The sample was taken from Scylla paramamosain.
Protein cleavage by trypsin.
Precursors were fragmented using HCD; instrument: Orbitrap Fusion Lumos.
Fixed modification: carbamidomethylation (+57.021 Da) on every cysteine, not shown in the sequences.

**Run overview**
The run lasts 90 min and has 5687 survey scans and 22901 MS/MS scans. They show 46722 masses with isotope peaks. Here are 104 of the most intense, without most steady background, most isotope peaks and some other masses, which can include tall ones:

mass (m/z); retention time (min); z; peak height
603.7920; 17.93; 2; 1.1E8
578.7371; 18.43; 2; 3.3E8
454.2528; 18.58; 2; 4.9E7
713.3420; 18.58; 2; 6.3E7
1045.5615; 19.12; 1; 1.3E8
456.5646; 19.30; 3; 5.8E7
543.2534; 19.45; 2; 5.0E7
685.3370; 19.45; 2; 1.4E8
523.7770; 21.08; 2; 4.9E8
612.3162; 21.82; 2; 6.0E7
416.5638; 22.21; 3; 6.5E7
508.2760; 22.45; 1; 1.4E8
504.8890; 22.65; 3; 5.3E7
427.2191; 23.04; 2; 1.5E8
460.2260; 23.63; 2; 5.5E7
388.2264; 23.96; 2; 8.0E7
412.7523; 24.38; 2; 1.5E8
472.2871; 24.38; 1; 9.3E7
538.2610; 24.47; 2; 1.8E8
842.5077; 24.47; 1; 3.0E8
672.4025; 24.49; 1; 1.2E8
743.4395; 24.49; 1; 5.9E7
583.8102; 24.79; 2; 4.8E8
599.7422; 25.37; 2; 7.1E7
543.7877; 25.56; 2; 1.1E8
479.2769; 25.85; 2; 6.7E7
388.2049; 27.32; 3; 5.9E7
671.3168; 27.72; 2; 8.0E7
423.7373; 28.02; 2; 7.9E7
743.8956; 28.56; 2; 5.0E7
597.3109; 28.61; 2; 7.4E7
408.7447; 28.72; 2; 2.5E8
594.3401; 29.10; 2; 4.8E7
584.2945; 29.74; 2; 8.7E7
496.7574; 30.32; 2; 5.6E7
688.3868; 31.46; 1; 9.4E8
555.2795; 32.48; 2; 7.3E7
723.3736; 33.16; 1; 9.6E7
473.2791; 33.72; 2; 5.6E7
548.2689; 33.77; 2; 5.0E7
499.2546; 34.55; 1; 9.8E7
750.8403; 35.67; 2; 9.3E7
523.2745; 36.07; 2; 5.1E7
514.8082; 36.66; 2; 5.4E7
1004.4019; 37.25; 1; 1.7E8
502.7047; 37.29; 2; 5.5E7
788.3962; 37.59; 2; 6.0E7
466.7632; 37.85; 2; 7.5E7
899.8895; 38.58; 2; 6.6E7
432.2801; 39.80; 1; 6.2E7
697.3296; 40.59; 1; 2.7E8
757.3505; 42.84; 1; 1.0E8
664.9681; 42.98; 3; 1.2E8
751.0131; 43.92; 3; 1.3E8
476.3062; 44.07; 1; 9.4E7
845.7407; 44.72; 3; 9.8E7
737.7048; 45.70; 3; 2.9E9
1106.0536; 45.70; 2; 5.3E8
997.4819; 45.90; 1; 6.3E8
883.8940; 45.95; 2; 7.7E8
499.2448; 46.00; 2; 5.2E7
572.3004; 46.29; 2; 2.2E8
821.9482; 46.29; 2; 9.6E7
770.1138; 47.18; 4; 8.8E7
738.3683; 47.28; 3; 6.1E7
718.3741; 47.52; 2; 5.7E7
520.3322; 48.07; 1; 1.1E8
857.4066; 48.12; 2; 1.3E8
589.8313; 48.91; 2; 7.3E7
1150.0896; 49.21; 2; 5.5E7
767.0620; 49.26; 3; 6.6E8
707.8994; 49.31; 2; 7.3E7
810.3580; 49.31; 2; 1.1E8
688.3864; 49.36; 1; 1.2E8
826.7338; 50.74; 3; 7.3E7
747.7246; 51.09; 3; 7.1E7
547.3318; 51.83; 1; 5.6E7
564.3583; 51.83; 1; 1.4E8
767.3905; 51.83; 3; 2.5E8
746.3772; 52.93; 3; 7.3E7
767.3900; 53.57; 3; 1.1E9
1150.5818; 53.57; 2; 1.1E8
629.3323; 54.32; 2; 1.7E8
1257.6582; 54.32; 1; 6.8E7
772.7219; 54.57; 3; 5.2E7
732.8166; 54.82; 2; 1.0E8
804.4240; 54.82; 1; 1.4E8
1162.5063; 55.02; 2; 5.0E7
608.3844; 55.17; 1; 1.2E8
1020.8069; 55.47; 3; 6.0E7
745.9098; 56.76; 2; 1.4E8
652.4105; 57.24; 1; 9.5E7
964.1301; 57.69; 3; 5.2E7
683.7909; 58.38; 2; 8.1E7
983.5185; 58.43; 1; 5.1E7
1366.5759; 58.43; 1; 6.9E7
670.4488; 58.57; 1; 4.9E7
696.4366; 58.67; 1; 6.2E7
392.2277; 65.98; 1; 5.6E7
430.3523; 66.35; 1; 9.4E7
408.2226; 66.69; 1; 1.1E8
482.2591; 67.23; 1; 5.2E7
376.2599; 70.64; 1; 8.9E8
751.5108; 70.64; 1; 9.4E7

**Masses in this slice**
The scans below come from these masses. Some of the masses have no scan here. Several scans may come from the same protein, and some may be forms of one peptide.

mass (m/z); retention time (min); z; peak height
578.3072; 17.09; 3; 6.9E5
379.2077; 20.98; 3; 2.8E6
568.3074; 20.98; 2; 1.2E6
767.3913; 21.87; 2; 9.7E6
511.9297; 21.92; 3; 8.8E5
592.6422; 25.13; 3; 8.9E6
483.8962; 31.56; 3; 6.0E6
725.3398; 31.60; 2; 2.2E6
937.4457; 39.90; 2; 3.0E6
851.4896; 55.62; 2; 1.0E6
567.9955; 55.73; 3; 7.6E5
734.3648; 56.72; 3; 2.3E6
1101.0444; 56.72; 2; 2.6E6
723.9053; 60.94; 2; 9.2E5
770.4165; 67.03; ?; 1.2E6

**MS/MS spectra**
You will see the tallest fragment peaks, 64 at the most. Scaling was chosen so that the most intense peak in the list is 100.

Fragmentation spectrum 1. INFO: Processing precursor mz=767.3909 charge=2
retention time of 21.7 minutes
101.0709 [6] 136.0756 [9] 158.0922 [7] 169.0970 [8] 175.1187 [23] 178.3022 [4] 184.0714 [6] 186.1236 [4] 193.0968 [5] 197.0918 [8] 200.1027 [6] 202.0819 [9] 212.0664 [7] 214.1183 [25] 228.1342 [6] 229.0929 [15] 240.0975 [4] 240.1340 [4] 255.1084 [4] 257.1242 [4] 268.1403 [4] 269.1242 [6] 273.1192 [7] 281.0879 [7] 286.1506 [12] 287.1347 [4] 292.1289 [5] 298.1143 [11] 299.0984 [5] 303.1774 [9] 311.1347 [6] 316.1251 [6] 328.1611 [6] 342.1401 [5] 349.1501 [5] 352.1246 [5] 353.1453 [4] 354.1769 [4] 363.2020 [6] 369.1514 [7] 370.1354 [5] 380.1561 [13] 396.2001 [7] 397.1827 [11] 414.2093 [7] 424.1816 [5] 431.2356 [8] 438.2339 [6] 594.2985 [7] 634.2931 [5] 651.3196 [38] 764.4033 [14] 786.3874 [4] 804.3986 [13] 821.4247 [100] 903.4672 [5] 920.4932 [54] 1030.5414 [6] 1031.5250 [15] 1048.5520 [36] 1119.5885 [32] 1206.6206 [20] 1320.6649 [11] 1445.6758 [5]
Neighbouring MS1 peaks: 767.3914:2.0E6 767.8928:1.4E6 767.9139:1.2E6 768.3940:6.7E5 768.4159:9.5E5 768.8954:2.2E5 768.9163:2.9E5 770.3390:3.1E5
Ranked matches:
#1 VNNSAQVGLGYQQR (confidence 0.99)
Explained peaks: Imm-Q 101.0709, Imm-Y 136.0756, y1-NH3+ 158.0922, y1+ 175.1187, int. NS-H2O 184.0714, a2+ 186.1236, b2-NH3+ 197.0918, int. AQ 200.1027, int. NS 202.0819, b2+ 214.1183, int. QV 228.1342, int. NN 229.0929, int. NSA-H2O 255.1084, int. QQ 257.1242, int. SAQ-H2O 269.1242, int. NSA 273.1192, y2-NH3+ 286.1506, int. SAQ 287.1347, int. YQ 292.1289, int. NNS-H2O 298.1143, y2+ 303.1774, b3-NH3+ 311.1347, int. NNS 316.1251, b3+ 328.1611, int. GYQ 349.1501, b4-H2O+ 397.1827, y3-NH3+ 414.2093, y3+ 431.2356, y4+ 594.2985, y5-NH3+ 634.2931, y5+ 651.3196, y6+ 764.4033, y7-NH3+ 804.3986, y7+ 821.4247, y8-NH3+ 903.4672, y8+ 920.4932, y9-NH3+ 1031.5250, y9+ 1048.5520, y10+ 1119.5885, y11+ 1206.6206, y12+ 1320.6649

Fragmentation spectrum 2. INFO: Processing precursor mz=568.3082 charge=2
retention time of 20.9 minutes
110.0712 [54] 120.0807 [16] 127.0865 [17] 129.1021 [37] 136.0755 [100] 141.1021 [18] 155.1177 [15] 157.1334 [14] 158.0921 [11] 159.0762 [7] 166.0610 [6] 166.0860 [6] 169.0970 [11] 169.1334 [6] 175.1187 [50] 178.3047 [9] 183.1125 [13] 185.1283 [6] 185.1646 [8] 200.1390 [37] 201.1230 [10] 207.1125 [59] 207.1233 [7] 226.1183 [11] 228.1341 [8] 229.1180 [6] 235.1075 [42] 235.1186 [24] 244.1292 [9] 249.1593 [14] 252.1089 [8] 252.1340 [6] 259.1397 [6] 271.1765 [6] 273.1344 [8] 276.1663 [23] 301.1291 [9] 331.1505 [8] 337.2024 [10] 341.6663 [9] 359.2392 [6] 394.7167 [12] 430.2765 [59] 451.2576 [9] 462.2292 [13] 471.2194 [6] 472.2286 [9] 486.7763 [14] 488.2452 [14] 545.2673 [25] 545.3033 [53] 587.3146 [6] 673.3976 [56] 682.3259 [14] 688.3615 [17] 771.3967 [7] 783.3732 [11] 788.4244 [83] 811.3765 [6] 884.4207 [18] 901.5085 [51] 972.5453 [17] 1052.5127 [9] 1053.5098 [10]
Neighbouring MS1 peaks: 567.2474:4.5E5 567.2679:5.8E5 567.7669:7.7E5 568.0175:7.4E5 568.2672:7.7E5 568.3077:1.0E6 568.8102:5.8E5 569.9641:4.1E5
Ranked matches:
#1 YALDKDAALR (confidence 0.99)
Explained peaks: Imm-Y 136.0755, int. AL-CO 157.1334, y1-NH3+ 158.0921, y1+ 175.1187, int. AL 185.1283, int. LD-CO 201.1230, a2+ 207.1125, int. LD 229.1180, b2+ 235.1075, int. DK 244.1292, y2-NH3+ 271.1765, y6++ 337.2024, y3+ 359.2392, y7++ 394.7167, y4+ 430.2765, y8++ 451.2576, y9++ 486.7763, y5+ 545.3033, y6+ 673.3976, y7-NH3+ 771.3967, y7+ 788.4244, y8+ 901.5085, y9+ 972.5453

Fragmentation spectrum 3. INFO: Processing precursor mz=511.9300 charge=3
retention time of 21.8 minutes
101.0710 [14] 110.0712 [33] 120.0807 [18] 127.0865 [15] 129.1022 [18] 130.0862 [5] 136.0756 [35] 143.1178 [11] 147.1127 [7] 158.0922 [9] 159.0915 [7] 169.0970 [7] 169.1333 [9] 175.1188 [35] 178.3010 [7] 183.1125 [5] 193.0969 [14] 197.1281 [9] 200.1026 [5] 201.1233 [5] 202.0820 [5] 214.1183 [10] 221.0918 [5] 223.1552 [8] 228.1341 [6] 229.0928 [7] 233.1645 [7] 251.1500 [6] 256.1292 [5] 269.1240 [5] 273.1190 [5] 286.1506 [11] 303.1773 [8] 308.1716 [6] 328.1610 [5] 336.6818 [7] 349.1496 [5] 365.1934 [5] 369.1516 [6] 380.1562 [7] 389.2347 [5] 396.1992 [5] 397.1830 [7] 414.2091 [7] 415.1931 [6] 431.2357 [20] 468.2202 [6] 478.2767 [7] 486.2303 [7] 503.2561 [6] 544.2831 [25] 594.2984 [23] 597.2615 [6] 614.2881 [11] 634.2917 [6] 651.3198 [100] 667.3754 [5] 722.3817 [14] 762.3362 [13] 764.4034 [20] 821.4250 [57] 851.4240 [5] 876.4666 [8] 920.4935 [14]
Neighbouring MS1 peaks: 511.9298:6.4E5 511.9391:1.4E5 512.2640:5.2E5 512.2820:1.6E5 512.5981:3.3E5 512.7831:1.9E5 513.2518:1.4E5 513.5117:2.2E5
The same neutral mass as scan 1, at another charge and at about the same time. Recurring here: that scan's y1+, y2+, y3+, y4+, y5+, y6+, y7+ and y8+.
Ranked matches:
#1 VNNSAQVGLGYQQR (confidence 0.99)
Explained peaks: Imm-Q 101.0710, Imm-Y 136.0756, y1-NH3+ 158.0922, y1+ 175.1188, int. GY-CO 193.0969, int. AQ 200.1026, int. NS 202.0820, b2+ 214.1183, int. GY 221.0918, int. QV 228.1341, int. NN 229.0928, int. NSA 273.1190, y2-NH3+ 286.1506, y2+ 303.1773, b3+ 328.1610, int. GYQ 349.1496, b4-H2O+ 397.1830, y3-NH3+ 414.2091, b4+ 415.1931, y3+ 431.2357, b5-H2O+ 468.2202, b5+ 486.2303, y4+ 594.2984, b6-NH3+ 597.2615, b6+ 614.2881, y5-NH3+ 634.2917, y5+ 651.3198, y6+ 764.4034, y7+ 821.4250, y8+ 920.4935

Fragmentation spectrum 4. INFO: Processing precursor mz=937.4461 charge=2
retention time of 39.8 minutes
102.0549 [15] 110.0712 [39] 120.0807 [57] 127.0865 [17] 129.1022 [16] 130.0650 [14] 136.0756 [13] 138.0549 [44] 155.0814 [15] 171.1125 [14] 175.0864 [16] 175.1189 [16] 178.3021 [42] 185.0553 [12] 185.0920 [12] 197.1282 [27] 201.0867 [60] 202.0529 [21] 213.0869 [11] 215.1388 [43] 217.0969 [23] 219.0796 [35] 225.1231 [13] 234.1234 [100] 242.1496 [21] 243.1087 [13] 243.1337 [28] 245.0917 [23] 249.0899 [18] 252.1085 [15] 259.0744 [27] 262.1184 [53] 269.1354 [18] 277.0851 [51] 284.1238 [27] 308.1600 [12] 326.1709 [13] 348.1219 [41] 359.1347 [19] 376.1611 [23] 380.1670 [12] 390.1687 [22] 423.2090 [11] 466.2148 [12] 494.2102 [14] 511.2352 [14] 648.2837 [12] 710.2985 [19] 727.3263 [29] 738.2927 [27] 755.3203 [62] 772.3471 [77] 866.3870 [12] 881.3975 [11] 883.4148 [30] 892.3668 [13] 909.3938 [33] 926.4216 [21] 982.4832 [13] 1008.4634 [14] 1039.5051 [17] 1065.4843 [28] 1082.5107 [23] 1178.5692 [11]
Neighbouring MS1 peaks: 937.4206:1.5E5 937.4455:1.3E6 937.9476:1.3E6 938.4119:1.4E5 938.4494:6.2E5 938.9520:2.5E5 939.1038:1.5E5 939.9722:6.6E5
Ranked matches:
#1 NFNQGGHK[Carbamyl]VGLAM[Oxidation]ELEA (confidence 0.35)
#2 other (confidence 0.65)
Explained peaks: Imm-E 102.0549, Imm-H 110.0712, Imm-F 120.0807, y2-H2O+ 201.0867, a2+ 234.1234, int. GLA 242.1496, int. QGG 243.1087, b2-NH3+ 245.0917, int. GGH 252.1085, b2+ 262.1184, int. AM[Oxidation]E 348.1219, b3-NH3+ 359.1347, b3+ 376.1611, int. QGGH 380.1670, int. M[Oxidation]EL 390.1687, int. GGHK[Carbamyl] 423.2090, a7+ 727.3263, b7-NH3+ 738.2927, b7+ 755.3203, b8-NH3+ 909.3938, b8+ 926.4216, b9-NH3+ 1008.4634, b10-NH3+ 1065.4843, b10+ 1082.5107, b11-NH3+ 1178.5692

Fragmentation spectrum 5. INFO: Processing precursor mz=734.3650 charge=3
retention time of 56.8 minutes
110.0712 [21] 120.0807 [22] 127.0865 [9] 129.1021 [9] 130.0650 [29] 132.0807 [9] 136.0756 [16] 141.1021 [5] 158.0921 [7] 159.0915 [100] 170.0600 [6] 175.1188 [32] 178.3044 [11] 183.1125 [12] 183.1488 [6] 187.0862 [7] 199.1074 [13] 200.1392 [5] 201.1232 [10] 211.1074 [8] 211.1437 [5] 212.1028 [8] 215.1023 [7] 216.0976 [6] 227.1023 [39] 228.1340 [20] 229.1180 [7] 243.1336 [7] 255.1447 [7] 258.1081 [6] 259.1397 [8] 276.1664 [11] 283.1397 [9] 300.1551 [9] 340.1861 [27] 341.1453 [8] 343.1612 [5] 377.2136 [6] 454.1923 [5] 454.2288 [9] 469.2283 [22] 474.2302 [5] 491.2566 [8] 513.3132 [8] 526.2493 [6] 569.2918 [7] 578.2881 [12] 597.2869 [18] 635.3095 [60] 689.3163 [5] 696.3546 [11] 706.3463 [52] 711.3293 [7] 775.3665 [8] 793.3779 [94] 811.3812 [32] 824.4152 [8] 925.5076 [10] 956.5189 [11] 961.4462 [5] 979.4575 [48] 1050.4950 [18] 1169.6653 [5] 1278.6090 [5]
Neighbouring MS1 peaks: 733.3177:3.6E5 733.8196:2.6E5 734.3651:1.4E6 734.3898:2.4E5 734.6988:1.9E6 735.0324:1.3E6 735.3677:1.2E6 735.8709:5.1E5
Ranked matches:
#1 INPELEGAVDLAWSAGSNTTR (confidence 0.99)
Explained peaks: y1-NH3+ 158.0921, Imm-W 159.0915, y1+ 175.1188, int. PE-CO 199.1074, a2+ 200.1392, int. DL-CO 201.1232, b2-NH3+ 211.1074, int. NP 212.1028, int. VD 215.1023, int. NT 216.0976, int. PE 227.1023, b2+ 228.1340, int. DL 229.1180, int. EL 243.1336, int. EGA 258.1081, y2-NH3+ 259.1397, y2+ 276.1664, int. LEG 300.1551, int. PEL 340.1861, int. NPE 341.1453, int. GAVD 343.1612, y3+ 377.2136, b4+ 454.2288, int. PELE 469.2283, y4-NH3+ 474.2302, y4+ 491.2566, int. PELEG 526.2493, y5+ 578.2881, int. PELEGA 597.2869, y6+ 635.3095, y7-NH3+ 689.3163, b6+ 696.3546, y7+ 706.3463, y8-H2O+ 775.3665, y8+ 793.3779, b8+ 824.4152, y9-H2O+ 961.4462, y9+ 979.4575, y10+ 1050.4950, y12+ 1278.6090

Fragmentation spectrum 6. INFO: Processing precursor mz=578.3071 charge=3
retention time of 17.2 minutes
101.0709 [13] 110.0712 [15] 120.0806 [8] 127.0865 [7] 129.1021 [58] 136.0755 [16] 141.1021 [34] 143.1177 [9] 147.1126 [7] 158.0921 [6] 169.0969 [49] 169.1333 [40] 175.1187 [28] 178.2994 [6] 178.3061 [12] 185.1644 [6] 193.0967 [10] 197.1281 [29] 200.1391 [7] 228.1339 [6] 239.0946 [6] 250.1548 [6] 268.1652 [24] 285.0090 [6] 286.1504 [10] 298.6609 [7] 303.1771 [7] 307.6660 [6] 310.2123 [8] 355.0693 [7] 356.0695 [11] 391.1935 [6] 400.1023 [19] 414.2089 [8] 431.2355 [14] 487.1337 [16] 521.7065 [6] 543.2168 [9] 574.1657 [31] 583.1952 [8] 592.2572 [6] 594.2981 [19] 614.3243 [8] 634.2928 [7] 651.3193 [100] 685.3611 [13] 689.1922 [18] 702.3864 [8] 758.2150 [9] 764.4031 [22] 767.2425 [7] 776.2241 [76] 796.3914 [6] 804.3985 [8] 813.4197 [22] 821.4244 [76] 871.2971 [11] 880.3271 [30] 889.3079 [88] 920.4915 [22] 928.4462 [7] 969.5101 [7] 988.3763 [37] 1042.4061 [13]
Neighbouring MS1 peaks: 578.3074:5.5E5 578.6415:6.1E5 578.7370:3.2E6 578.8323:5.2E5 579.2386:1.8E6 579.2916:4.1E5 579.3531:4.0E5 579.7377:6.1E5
Against scan 3, this peptide measures about 199.13 Da heavier. Shared peaks include scan 3's y1+, y2+, y3+, y4+, y5+, y6+, y7+ and y8+. Moved by the same mass: scan 3's b4+ to 614.3243 (b6+ here), b5+ to 685.3611 (b7+ here), b6+ to 813.4197 (b8+ here).
Ranked matches:
#1 AKVNNSAQVGLGYQQR (confidence 0.99)
Explained peaks: Imm-Q 101.0709, Imm-Y 136.0755, b3-H2O++ 141.1021, y1-NH3+ 158.0921, y1+ 175.1187, b2+ 200.1391, int. GLG 228.1339, y2-NH3+ 286.1504, b6-H2O++ 298.6609, y2+ 303.1771, b6++ 307.6660, int. GLGY 391.1935, y3-NH3+ 414.2089, y3+ 431.2355, y4+ 594.2981, b6+ 614.3243, y5-NH3+ 634.2928, y5+ 651.3193, b7+ 685.3611, y6+ 764.4031, b8-NH3+ 796.3914, y7-NH3+ 804.3985, b8+ 813.4197, y7+ 821.4244, y8+ 920.4915, b10+ 969.5101

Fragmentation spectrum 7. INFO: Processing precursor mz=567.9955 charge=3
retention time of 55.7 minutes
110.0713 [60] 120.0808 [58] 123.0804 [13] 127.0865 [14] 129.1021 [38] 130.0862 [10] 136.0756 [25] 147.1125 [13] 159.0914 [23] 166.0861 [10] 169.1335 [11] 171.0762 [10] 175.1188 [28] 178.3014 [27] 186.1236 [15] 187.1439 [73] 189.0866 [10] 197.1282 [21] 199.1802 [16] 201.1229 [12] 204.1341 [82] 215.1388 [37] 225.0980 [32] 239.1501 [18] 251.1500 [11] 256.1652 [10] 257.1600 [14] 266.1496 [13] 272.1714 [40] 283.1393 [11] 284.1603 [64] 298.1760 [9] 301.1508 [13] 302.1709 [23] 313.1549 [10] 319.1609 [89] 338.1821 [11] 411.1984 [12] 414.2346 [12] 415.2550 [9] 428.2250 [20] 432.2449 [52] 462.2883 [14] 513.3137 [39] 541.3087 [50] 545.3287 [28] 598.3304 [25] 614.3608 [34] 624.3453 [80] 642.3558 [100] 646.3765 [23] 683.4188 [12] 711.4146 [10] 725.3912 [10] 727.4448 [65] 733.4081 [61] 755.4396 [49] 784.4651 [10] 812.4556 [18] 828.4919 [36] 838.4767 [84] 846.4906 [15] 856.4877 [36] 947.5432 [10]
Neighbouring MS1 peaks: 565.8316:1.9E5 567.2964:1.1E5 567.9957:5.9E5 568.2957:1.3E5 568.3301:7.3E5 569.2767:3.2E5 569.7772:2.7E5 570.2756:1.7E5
Ranked matches:
#1 VRDGITLTLSTLIDGK (confidence 0.99)
Explained peaks: b2-NH3++ 120.0808, y1-H2O+ 129.1021, y1-NH3+ 130.0862, y1+ 147.1125, int. ST-H2O 171.0762, y2-H2O+ 186.1236, int. IT-CO 187.1439, int. ST 189.0866, int. IT-H2O 197.1282, int. LS 201.1229, y2+ 204.1341, int. IT 215.1388, b2-NH3+ 239.1501, int. TLS-H2O 284.1603, y3-H2O+ 301.1508, int. TLS 302.1709, y3+ 319.1609, b4-NH3+ 411.1984, y4-H2O+ 414.2346, int. LTLS 415.2550, b4+ 428.2250, y4+ 432.2449, a5+ 513.3137, b5+ 541.3087, y5+ 545.3287, a6+ 614.3608, b6-H2O+ 624.3453, b6+ 642.3558, y6+ 646.3765, a7+ 727.4448, y7+ 733.4081, b7+ 755.4396, a8+ 828.4919, b8-H2O+ 838.4767, y8+ 846.4906, b8+ 856.4877, y9+ 947.5432

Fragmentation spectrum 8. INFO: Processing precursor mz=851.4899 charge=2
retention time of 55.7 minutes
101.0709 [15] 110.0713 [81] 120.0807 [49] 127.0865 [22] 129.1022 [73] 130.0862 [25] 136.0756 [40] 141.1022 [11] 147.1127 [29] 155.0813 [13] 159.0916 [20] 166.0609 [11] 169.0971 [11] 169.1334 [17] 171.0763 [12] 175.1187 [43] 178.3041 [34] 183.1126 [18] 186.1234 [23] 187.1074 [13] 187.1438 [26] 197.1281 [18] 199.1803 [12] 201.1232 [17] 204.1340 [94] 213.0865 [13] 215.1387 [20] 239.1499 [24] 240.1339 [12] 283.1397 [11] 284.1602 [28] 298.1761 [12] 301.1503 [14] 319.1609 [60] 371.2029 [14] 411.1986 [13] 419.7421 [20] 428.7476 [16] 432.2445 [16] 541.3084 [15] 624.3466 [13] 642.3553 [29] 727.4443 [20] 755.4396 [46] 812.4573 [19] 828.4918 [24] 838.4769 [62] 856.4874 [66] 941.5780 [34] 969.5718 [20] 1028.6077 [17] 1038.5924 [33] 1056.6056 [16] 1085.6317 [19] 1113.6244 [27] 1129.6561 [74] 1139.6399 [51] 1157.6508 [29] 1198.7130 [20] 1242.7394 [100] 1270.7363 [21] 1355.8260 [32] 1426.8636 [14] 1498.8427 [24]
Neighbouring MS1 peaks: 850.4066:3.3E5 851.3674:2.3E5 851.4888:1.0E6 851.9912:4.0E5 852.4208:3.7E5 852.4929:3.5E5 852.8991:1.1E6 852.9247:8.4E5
Same neutral mass as scan 7, at another charge and at about the same time. Recurring here: that scan's b5+, b6+, b7+, b8+, y1+, y2+, y3+ and y4+.
Ranked matches:
#1 VRDGITLTLSTLIDGK (confidence 0.99)
Explained peaks: y1-H2O+ 129.1022, y1-NH3+ 130.0862, y1+ 147.1127, int. LS-H2O 183.1126, y2-H2O+ 186.1234, y2-NH3+ 187.1074, int. IT-CO 187.1438, int. IT-H2O 197.1281, int. LS 201.1232, y2+ 204.1340, int. IT 215.1387, b2-NH3+ 239.1499, y3-H2O+ 301.1503, y3+ 319.1609, b3+ 371.2029, b4-NH3+ 411.1986, b8-H2O++ 419.7421, b8++ 428.7476, y4+ 432.2445, b5+ 541.3084, b6-H2O+ 624.3466, b6+ 642.3553, a7+ 727.4443, b7+ 755.4396, a8+ 828.4918, b8-H2O+ 838.4769, b8+ 856.4874, a9+ 941.5780, b9+ 969.5718, a10+ 1028.6077, b10-H2O+ 1038.5924, b10+ 1056.6056, a11+ 1129.6561, b11-H2O+ 1139.6399, b11+ 1157.6508, a12+ 1242.7394, b12+ 1270.7363, b14+ 1498.8427

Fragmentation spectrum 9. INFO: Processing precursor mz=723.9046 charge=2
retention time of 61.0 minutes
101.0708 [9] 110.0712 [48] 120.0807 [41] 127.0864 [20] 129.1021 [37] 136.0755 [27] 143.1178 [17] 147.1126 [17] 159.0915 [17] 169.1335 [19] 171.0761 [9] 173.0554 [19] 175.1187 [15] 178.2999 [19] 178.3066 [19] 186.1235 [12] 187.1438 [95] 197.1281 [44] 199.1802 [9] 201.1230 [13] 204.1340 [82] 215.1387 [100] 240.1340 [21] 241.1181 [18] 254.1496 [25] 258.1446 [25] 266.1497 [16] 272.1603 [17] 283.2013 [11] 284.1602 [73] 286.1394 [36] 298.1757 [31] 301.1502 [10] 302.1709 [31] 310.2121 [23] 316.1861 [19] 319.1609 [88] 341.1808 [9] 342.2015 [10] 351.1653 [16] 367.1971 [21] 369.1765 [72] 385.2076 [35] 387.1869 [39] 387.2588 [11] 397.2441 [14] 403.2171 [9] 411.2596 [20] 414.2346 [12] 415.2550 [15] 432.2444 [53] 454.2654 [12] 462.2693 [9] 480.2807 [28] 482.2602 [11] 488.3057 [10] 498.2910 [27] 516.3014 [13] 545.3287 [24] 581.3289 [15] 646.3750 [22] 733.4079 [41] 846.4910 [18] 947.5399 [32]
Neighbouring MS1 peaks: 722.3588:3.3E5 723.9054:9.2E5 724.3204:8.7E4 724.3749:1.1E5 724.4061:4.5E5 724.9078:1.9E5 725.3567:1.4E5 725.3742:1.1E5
Compared with scan 7, this peptide measures about 255.17 Da lighter. Recurring here: that scan's y2+, y3+, y4+, y5+, y6+, y7+, y8+ and y9+. Moved by the same mass: that scan's b4+ to 173.0554 (b2+ here), b5+ to 286.1394 (b3+ here), b6+ to 387.1869 (b4+ here).
Ranked matches:
#1 DGITLTLSTLIDGK (confidence 0.99)
Explained peaks: y1-H2O+ 129.1021, y1+ 147.1126, b2+ 173.0554, y2-H2O+ 186.1235, y2+ 204.1340, int. GIT-H2O 254.1496, a3+ 258.1446, int. GIT 272.1603, int. TLS-H2O 284.1602, b3+ 286.1394, int. TLT-H2O 298.1757, y3-H2O+ 301.1502, int. TLS 302.1709, int. TLT 316.1861, y3+ 319.1609, int. LID 342.2015, b4-H2O+ 369.1765, b4+ 387.1869, int. TLST 403.2171, y4-H2O+ 414.2346, int. LTLS 415.2550, y4+ 432.2444, b5-H2O+ 482.2602, y5+ 545.3287, y6+ 646.3750, y7+ 733.4079, y8+ 846.4910, y9+ 947.5399

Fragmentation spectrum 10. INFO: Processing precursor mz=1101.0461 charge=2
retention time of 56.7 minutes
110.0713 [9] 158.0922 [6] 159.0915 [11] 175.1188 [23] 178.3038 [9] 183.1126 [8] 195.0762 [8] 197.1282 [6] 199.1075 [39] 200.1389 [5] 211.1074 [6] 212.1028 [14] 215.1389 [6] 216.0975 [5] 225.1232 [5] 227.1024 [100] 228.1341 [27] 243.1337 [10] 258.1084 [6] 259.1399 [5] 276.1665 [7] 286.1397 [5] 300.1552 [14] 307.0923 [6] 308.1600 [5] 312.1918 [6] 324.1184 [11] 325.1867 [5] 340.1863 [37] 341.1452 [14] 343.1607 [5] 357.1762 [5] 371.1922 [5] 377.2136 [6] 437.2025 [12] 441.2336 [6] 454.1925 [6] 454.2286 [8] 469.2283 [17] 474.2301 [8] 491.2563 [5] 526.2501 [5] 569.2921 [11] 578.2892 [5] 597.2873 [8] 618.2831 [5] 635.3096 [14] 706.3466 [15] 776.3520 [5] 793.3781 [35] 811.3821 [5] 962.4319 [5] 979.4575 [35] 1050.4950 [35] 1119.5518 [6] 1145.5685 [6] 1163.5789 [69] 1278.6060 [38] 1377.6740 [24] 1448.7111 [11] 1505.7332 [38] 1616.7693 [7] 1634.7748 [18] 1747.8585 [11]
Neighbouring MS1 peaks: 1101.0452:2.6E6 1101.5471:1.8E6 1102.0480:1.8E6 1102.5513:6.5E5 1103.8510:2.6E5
Same neutral mass as scan 5, at another charge and at about the same time. The peaks in common include scan 5's y4+, y5+, y6+, y7+, y8+, y9+, y10+ and y12+.
Ranked matches:
#1 INPELEGAVDLAWSAGSNTTR (confidence 0.99)
Explained peaks: y1-NH3+ 158.0922, Imm-W 159.0915, y1+ 175.1188, int. PE-CO 199.1075, a2+ 200.1389, b2-NH3+ 211.1074, int. NP 212.1028, int. EL-CO 215.1389, int. NT 216.0975, int. EL-H2O 225.1232, int. PE 227.1024, b2+ 228.1341, int. EL 243.1337, int. EGA 258.1084, y2-NH3+ 259.1399, y2+ 276.1665, int. AVD 286.1397, int. LEG 300.1552, b3-NH3+ 308.1600, b3+ 325.1867, int. PEL 340.1863, int. NPE 341.1452, int. GAVD 343.1607, int. EGAV 357.1762, int. LEGA 371.1922, y3+ 377.2136, b4-NH3+ 437.2025, b4+ 454.2286, int. PELE 469.2283, y4-NH3+ 474.2301, y4+ 491.2563, int. PELEG 526.2501, y5+ 578.2892, int. PELEGA 597.2873, y6-NH3+ 618.2831, y6+ 635.3096, y7+ 706.3466, y8-NH3+ 776.3520, y8+ 793.3781, y9-NH3+ 962.4319, y9+ 979.4575, y10+ 1050.4950, y11-H2O+ 1145.5685, y11+ 1163.5789, y12+ 1278.6060, y13+ 1377.6740, y14+ 1448.7111, y15+ 1505.7332, y16-H2O+ 1616.7693, y16+ 1634.7748, y17+ 1747.8585

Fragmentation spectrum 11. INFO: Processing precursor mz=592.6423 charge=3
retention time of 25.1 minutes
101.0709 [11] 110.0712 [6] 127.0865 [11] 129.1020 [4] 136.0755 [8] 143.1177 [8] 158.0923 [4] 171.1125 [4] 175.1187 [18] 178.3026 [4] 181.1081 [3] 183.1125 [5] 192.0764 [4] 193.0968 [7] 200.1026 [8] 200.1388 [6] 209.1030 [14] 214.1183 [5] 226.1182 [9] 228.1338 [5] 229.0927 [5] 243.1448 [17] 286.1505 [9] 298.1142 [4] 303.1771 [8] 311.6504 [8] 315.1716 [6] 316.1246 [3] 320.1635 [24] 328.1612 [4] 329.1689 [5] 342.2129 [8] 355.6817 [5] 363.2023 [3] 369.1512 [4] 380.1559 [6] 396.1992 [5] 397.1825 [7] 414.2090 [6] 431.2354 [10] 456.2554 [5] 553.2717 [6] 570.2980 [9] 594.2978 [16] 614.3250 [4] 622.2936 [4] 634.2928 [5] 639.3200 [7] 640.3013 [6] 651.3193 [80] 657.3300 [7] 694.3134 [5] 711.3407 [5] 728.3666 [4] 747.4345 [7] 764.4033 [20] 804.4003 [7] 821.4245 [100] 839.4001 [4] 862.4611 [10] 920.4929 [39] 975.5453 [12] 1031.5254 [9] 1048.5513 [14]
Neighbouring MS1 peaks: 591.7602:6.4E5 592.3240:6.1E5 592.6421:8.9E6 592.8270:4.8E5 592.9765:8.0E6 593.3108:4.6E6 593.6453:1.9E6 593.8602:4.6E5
Against scan 6, this peptide measures about 43.01 Da heavier. Recurring here: that scan's y1+, y2+, y3+, y4+, y5+, y6+, y7+ and y8+. Moved by the same mass, divided by the ion's charge: that scan's b2+ to 243.1448, b6+ to 657.3300, b6++ to 329.1689, b7+ to 728.3666.
Ranked matches:
#1 AK[Carbamyl]VNNSAQVGLGYQQR (confidence 0.80)
#2 [Carbamyl]-AKVNNSAQVGLGYQQR (confidence 0.10)
Explained peaks under the best match: Imm-Q 101.0709, Imm-Y 136.0755, int. GL-CO 143.1177, y1-NH3+ 158.0923, int. GL 171.1125, y1+ 175.1187, int. AQ 200.1026, int. QV-CO 200.1388, int. VN 214.1183, b2-NH3+ 226.1182, int. QV 228.1338, int. NN 229.0927, b2+ 243.1448, y2-NH3+ 286.1505, int. NNS-H2O 298.1142, y2+ 303.1771, int. NNS 316.1246, b6-H2O++ 320.1635, int. VNN 328.1612, b6++ 329.1689, b3+ 342.2129, b7-H2O++ 355.6817, y3-NH3+ 414.2090, y3+ 431.2354, b4+ 456.2554, b5-NH3+ 553.2717, b5+ 570.2980, y4+ 594.2978, y5-NH3+ 634.2928, b6-H2O+ 639.3200, b6-NH3+ 640.3013, y5+ 651.3193, b6+ 657.3300, b7-NH3+ 711.3407, b7+ 728.3666, y6+ 764.4033, y7-NH3+ 804.4003, y7+ 821.4245, b8-NH3+ 839.4001, y8+ 920.4929, y9-NH3+ 1031.5254, y9+ 1048.5513

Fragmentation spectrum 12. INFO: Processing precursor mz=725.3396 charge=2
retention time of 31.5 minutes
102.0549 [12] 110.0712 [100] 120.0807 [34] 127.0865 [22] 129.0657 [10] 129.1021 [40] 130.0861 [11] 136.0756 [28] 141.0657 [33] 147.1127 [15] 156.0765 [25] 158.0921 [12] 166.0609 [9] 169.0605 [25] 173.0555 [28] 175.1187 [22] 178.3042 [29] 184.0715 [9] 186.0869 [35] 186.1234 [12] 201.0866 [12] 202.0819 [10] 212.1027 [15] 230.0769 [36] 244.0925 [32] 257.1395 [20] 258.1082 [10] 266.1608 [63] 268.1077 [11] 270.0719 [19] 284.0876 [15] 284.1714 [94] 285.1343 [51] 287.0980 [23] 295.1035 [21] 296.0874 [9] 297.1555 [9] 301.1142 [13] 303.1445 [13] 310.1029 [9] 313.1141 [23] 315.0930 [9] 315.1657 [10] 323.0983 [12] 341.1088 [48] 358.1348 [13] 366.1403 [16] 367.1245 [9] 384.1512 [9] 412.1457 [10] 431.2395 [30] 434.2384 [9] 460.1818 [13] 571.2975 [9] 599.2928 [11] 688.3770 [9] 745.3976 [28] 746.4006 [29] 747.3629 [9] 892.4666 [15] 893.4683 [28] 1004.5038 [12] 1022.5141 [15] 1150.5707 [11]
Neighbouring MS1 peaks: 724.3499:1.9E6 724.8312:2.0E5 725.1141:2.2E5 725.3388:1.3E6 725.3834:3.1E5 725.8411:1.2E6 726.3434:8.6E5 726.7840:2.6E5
Ranked matches:
#1 ANDGAEFGGSLFHK (confidence 0.99)
Explained peaks: Imm-E 102.0549, Imm-H 110.0712, Imm-F 120.0807, y1-H2O+ 129.1021, y1-NH3+ 130.0861, y1+ 147.1127, a2+ 158.0921, b2-NH3+ 169.0605, int. GGS-H2O 184.0715, b2+ 186.0869, int. GGS 202.0819, int. DGA 244.0925, int. GAE 258.1082, y2-H2O+ 266.1608, b3-NH3+ 284.0876, y2+ 284.1714, int. NDG 287.0980, b3+ 301.1142, int. GGSL 315.1657, b4-NH3+ 341.1088, b4+ 358.1348, b5-NH3+ 412.1457, y3+ 431.2395, y6+ 688.3770, y7+ 745.3976, y8+ 892.4666

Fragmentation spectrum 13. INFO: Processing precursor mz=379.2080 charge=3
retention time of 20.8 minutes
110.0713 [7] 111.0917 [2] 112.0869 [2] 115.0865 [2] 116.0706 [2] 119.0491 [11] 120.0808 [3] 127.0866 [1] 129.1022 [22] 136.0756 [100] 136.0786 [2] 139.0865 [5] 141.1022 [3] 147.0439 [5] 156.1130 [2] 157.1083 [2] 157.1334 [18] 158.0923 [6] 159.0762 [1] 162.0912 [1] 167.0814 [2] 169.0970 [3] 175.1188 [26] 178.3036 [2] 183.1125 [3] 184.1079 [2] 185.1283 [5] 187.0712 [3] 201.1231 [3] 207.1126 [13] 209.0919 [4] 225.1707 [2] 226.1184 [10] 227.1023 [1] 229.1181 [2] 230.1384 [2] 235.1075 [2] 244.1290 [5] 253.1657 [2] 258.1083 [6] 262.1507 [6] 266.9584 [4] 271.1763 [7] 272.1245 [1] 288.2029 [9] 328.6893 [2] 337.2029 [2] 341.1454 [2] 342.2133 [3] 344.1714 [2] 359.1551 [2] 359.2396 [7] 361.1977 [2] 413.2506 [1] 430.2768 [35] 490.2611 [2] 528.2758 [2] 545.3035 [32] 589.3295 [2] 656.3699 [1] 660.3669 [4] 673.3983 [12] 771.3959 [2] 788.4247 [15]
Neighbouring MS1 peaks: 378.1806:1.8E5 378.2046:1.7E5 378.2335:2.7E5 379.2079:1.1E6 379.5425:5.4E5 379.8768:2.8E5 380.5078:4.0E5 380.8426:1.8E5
Same neutral mass as scan 2, at another charge and at about the same time. Shared peaks include that scan's b2+, y1+, y3+, y4+, y5+, y6+, y6++ and y7+.
Ranked matches:
#1 YALDKDAALR (confidence 0.99)
Explained peaks: Imm-R-NH3 112.0869, Imm-Y 136.0756, y1-H2O+ 157.1083, int. AL-CO 157.1334, y1-NH3+ 158.0923, int. DA-CO 159.0762, y1+ 175.1188, int. AL 185.1283, int. DA 187.0712, int. LD-CO 201.1231, a2+ 207.1126, int. LD 229.1181, b2+ 235.1075, int. DK 244.1290, int. DAA 258.1083, y2-NH3+ 271.1763, y2+ 288.2029, y6-NH3++ 328.6893, y6++ 337.2029, y3-NH3+ 342.2133, int. DKD 359.1551, y3+ 359.2396, y4-NH3+ 413.2506, y4+ 430.2768, y5-NH3+ 528.2758, y5+ 545.3035, y6-NH3+ 656.3699, y6+ 673.3983, y7-NH3+ 771.3959, y7+ 788.4247

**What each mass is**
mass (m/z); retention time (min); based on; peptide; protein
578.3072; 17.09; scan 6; AKVNNSAQVGLGYQQR; Voltage-dependent anion-selective channel protein 3 (A0AAW0TLF0)
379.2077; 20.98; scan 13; YALDKDAALR; Voltage-dependent anion-selective channel protein 3 (A0AAW0TLF0)
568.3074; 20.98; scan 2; YALDKDAALR; Voltage-dependent anion-selective channel protein 3 (A0AAW0TLF0)
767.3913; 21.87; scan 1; VNNSAQVGLGYQQR; Voltage-dependent anion-selective channel protein 3 (A0AAW0TLF0)
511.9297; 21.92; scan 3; VNNSAQVGLGYQQR; Voltage-dependent anion-selective channel protein 3 (A0AAW0TLF0)
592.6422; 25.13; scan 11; AK[Carbamyl]VNNSAQVGLGYQQR (site uncertain); Voltage-dependent anion-selective channel protein 3 (A0AAW0TLF0)
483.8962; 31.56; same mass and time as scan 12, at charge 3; ANDGAEFGGSLFHK; Voltage-dependent anion-selective channel protein 3 (A0AAW0TLF0)
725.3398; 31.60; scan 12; ANDGAEFGGSLFHK; Voltage-dependent anion-selective channel protein 3 (A0AAW0TLF0)
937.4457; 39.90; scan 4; NFNQGGHK[Carbamyl]VGLAM[Oxidation]ELEA (only a guess); Voltage-dependent anion-selective channel protein 3 (A0AAW0TLF0), if the peptide is right
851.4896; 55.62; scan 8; VRDGITLTLSTLIDGK; Voltage-dependent anion-selective channel protein 3 (A0AAW0TLF0)
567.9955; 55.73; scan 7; VRDGITLTLSTLIDGK; Voltage-dependent anion-selective channel protein 3 (A0AAW0TLF0)
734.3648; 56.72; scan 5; INPELEGAVDLAWSAGSNTTR; Voltage-dependent anion-selective channel protein 3 (A0AAW0TLF0)
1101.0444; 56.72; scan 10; INPELEGAVDLAWSAGSNTTR; Voltage-dependent anion-selective channel protein 3 (A0AAW0TLF0)
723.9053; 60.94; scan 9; DGITLTLSTLIDGK; Voltage-dependent anion-selective channel protein 3 (A0AAW0TLF0)
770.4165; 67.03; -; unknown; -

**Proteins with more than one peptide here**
- Scans 1, 2, 3, 5, 6, 7, 8, 9, 10, 11, 12 and 13: 7 peptides of Voltage-dependent anion-selective channel protein 3 (O3P69_020226, A0AAW0TLF0). These scans cover residues 183-217 and 224-265 of its 282 residues. Scan 4 may belong here too.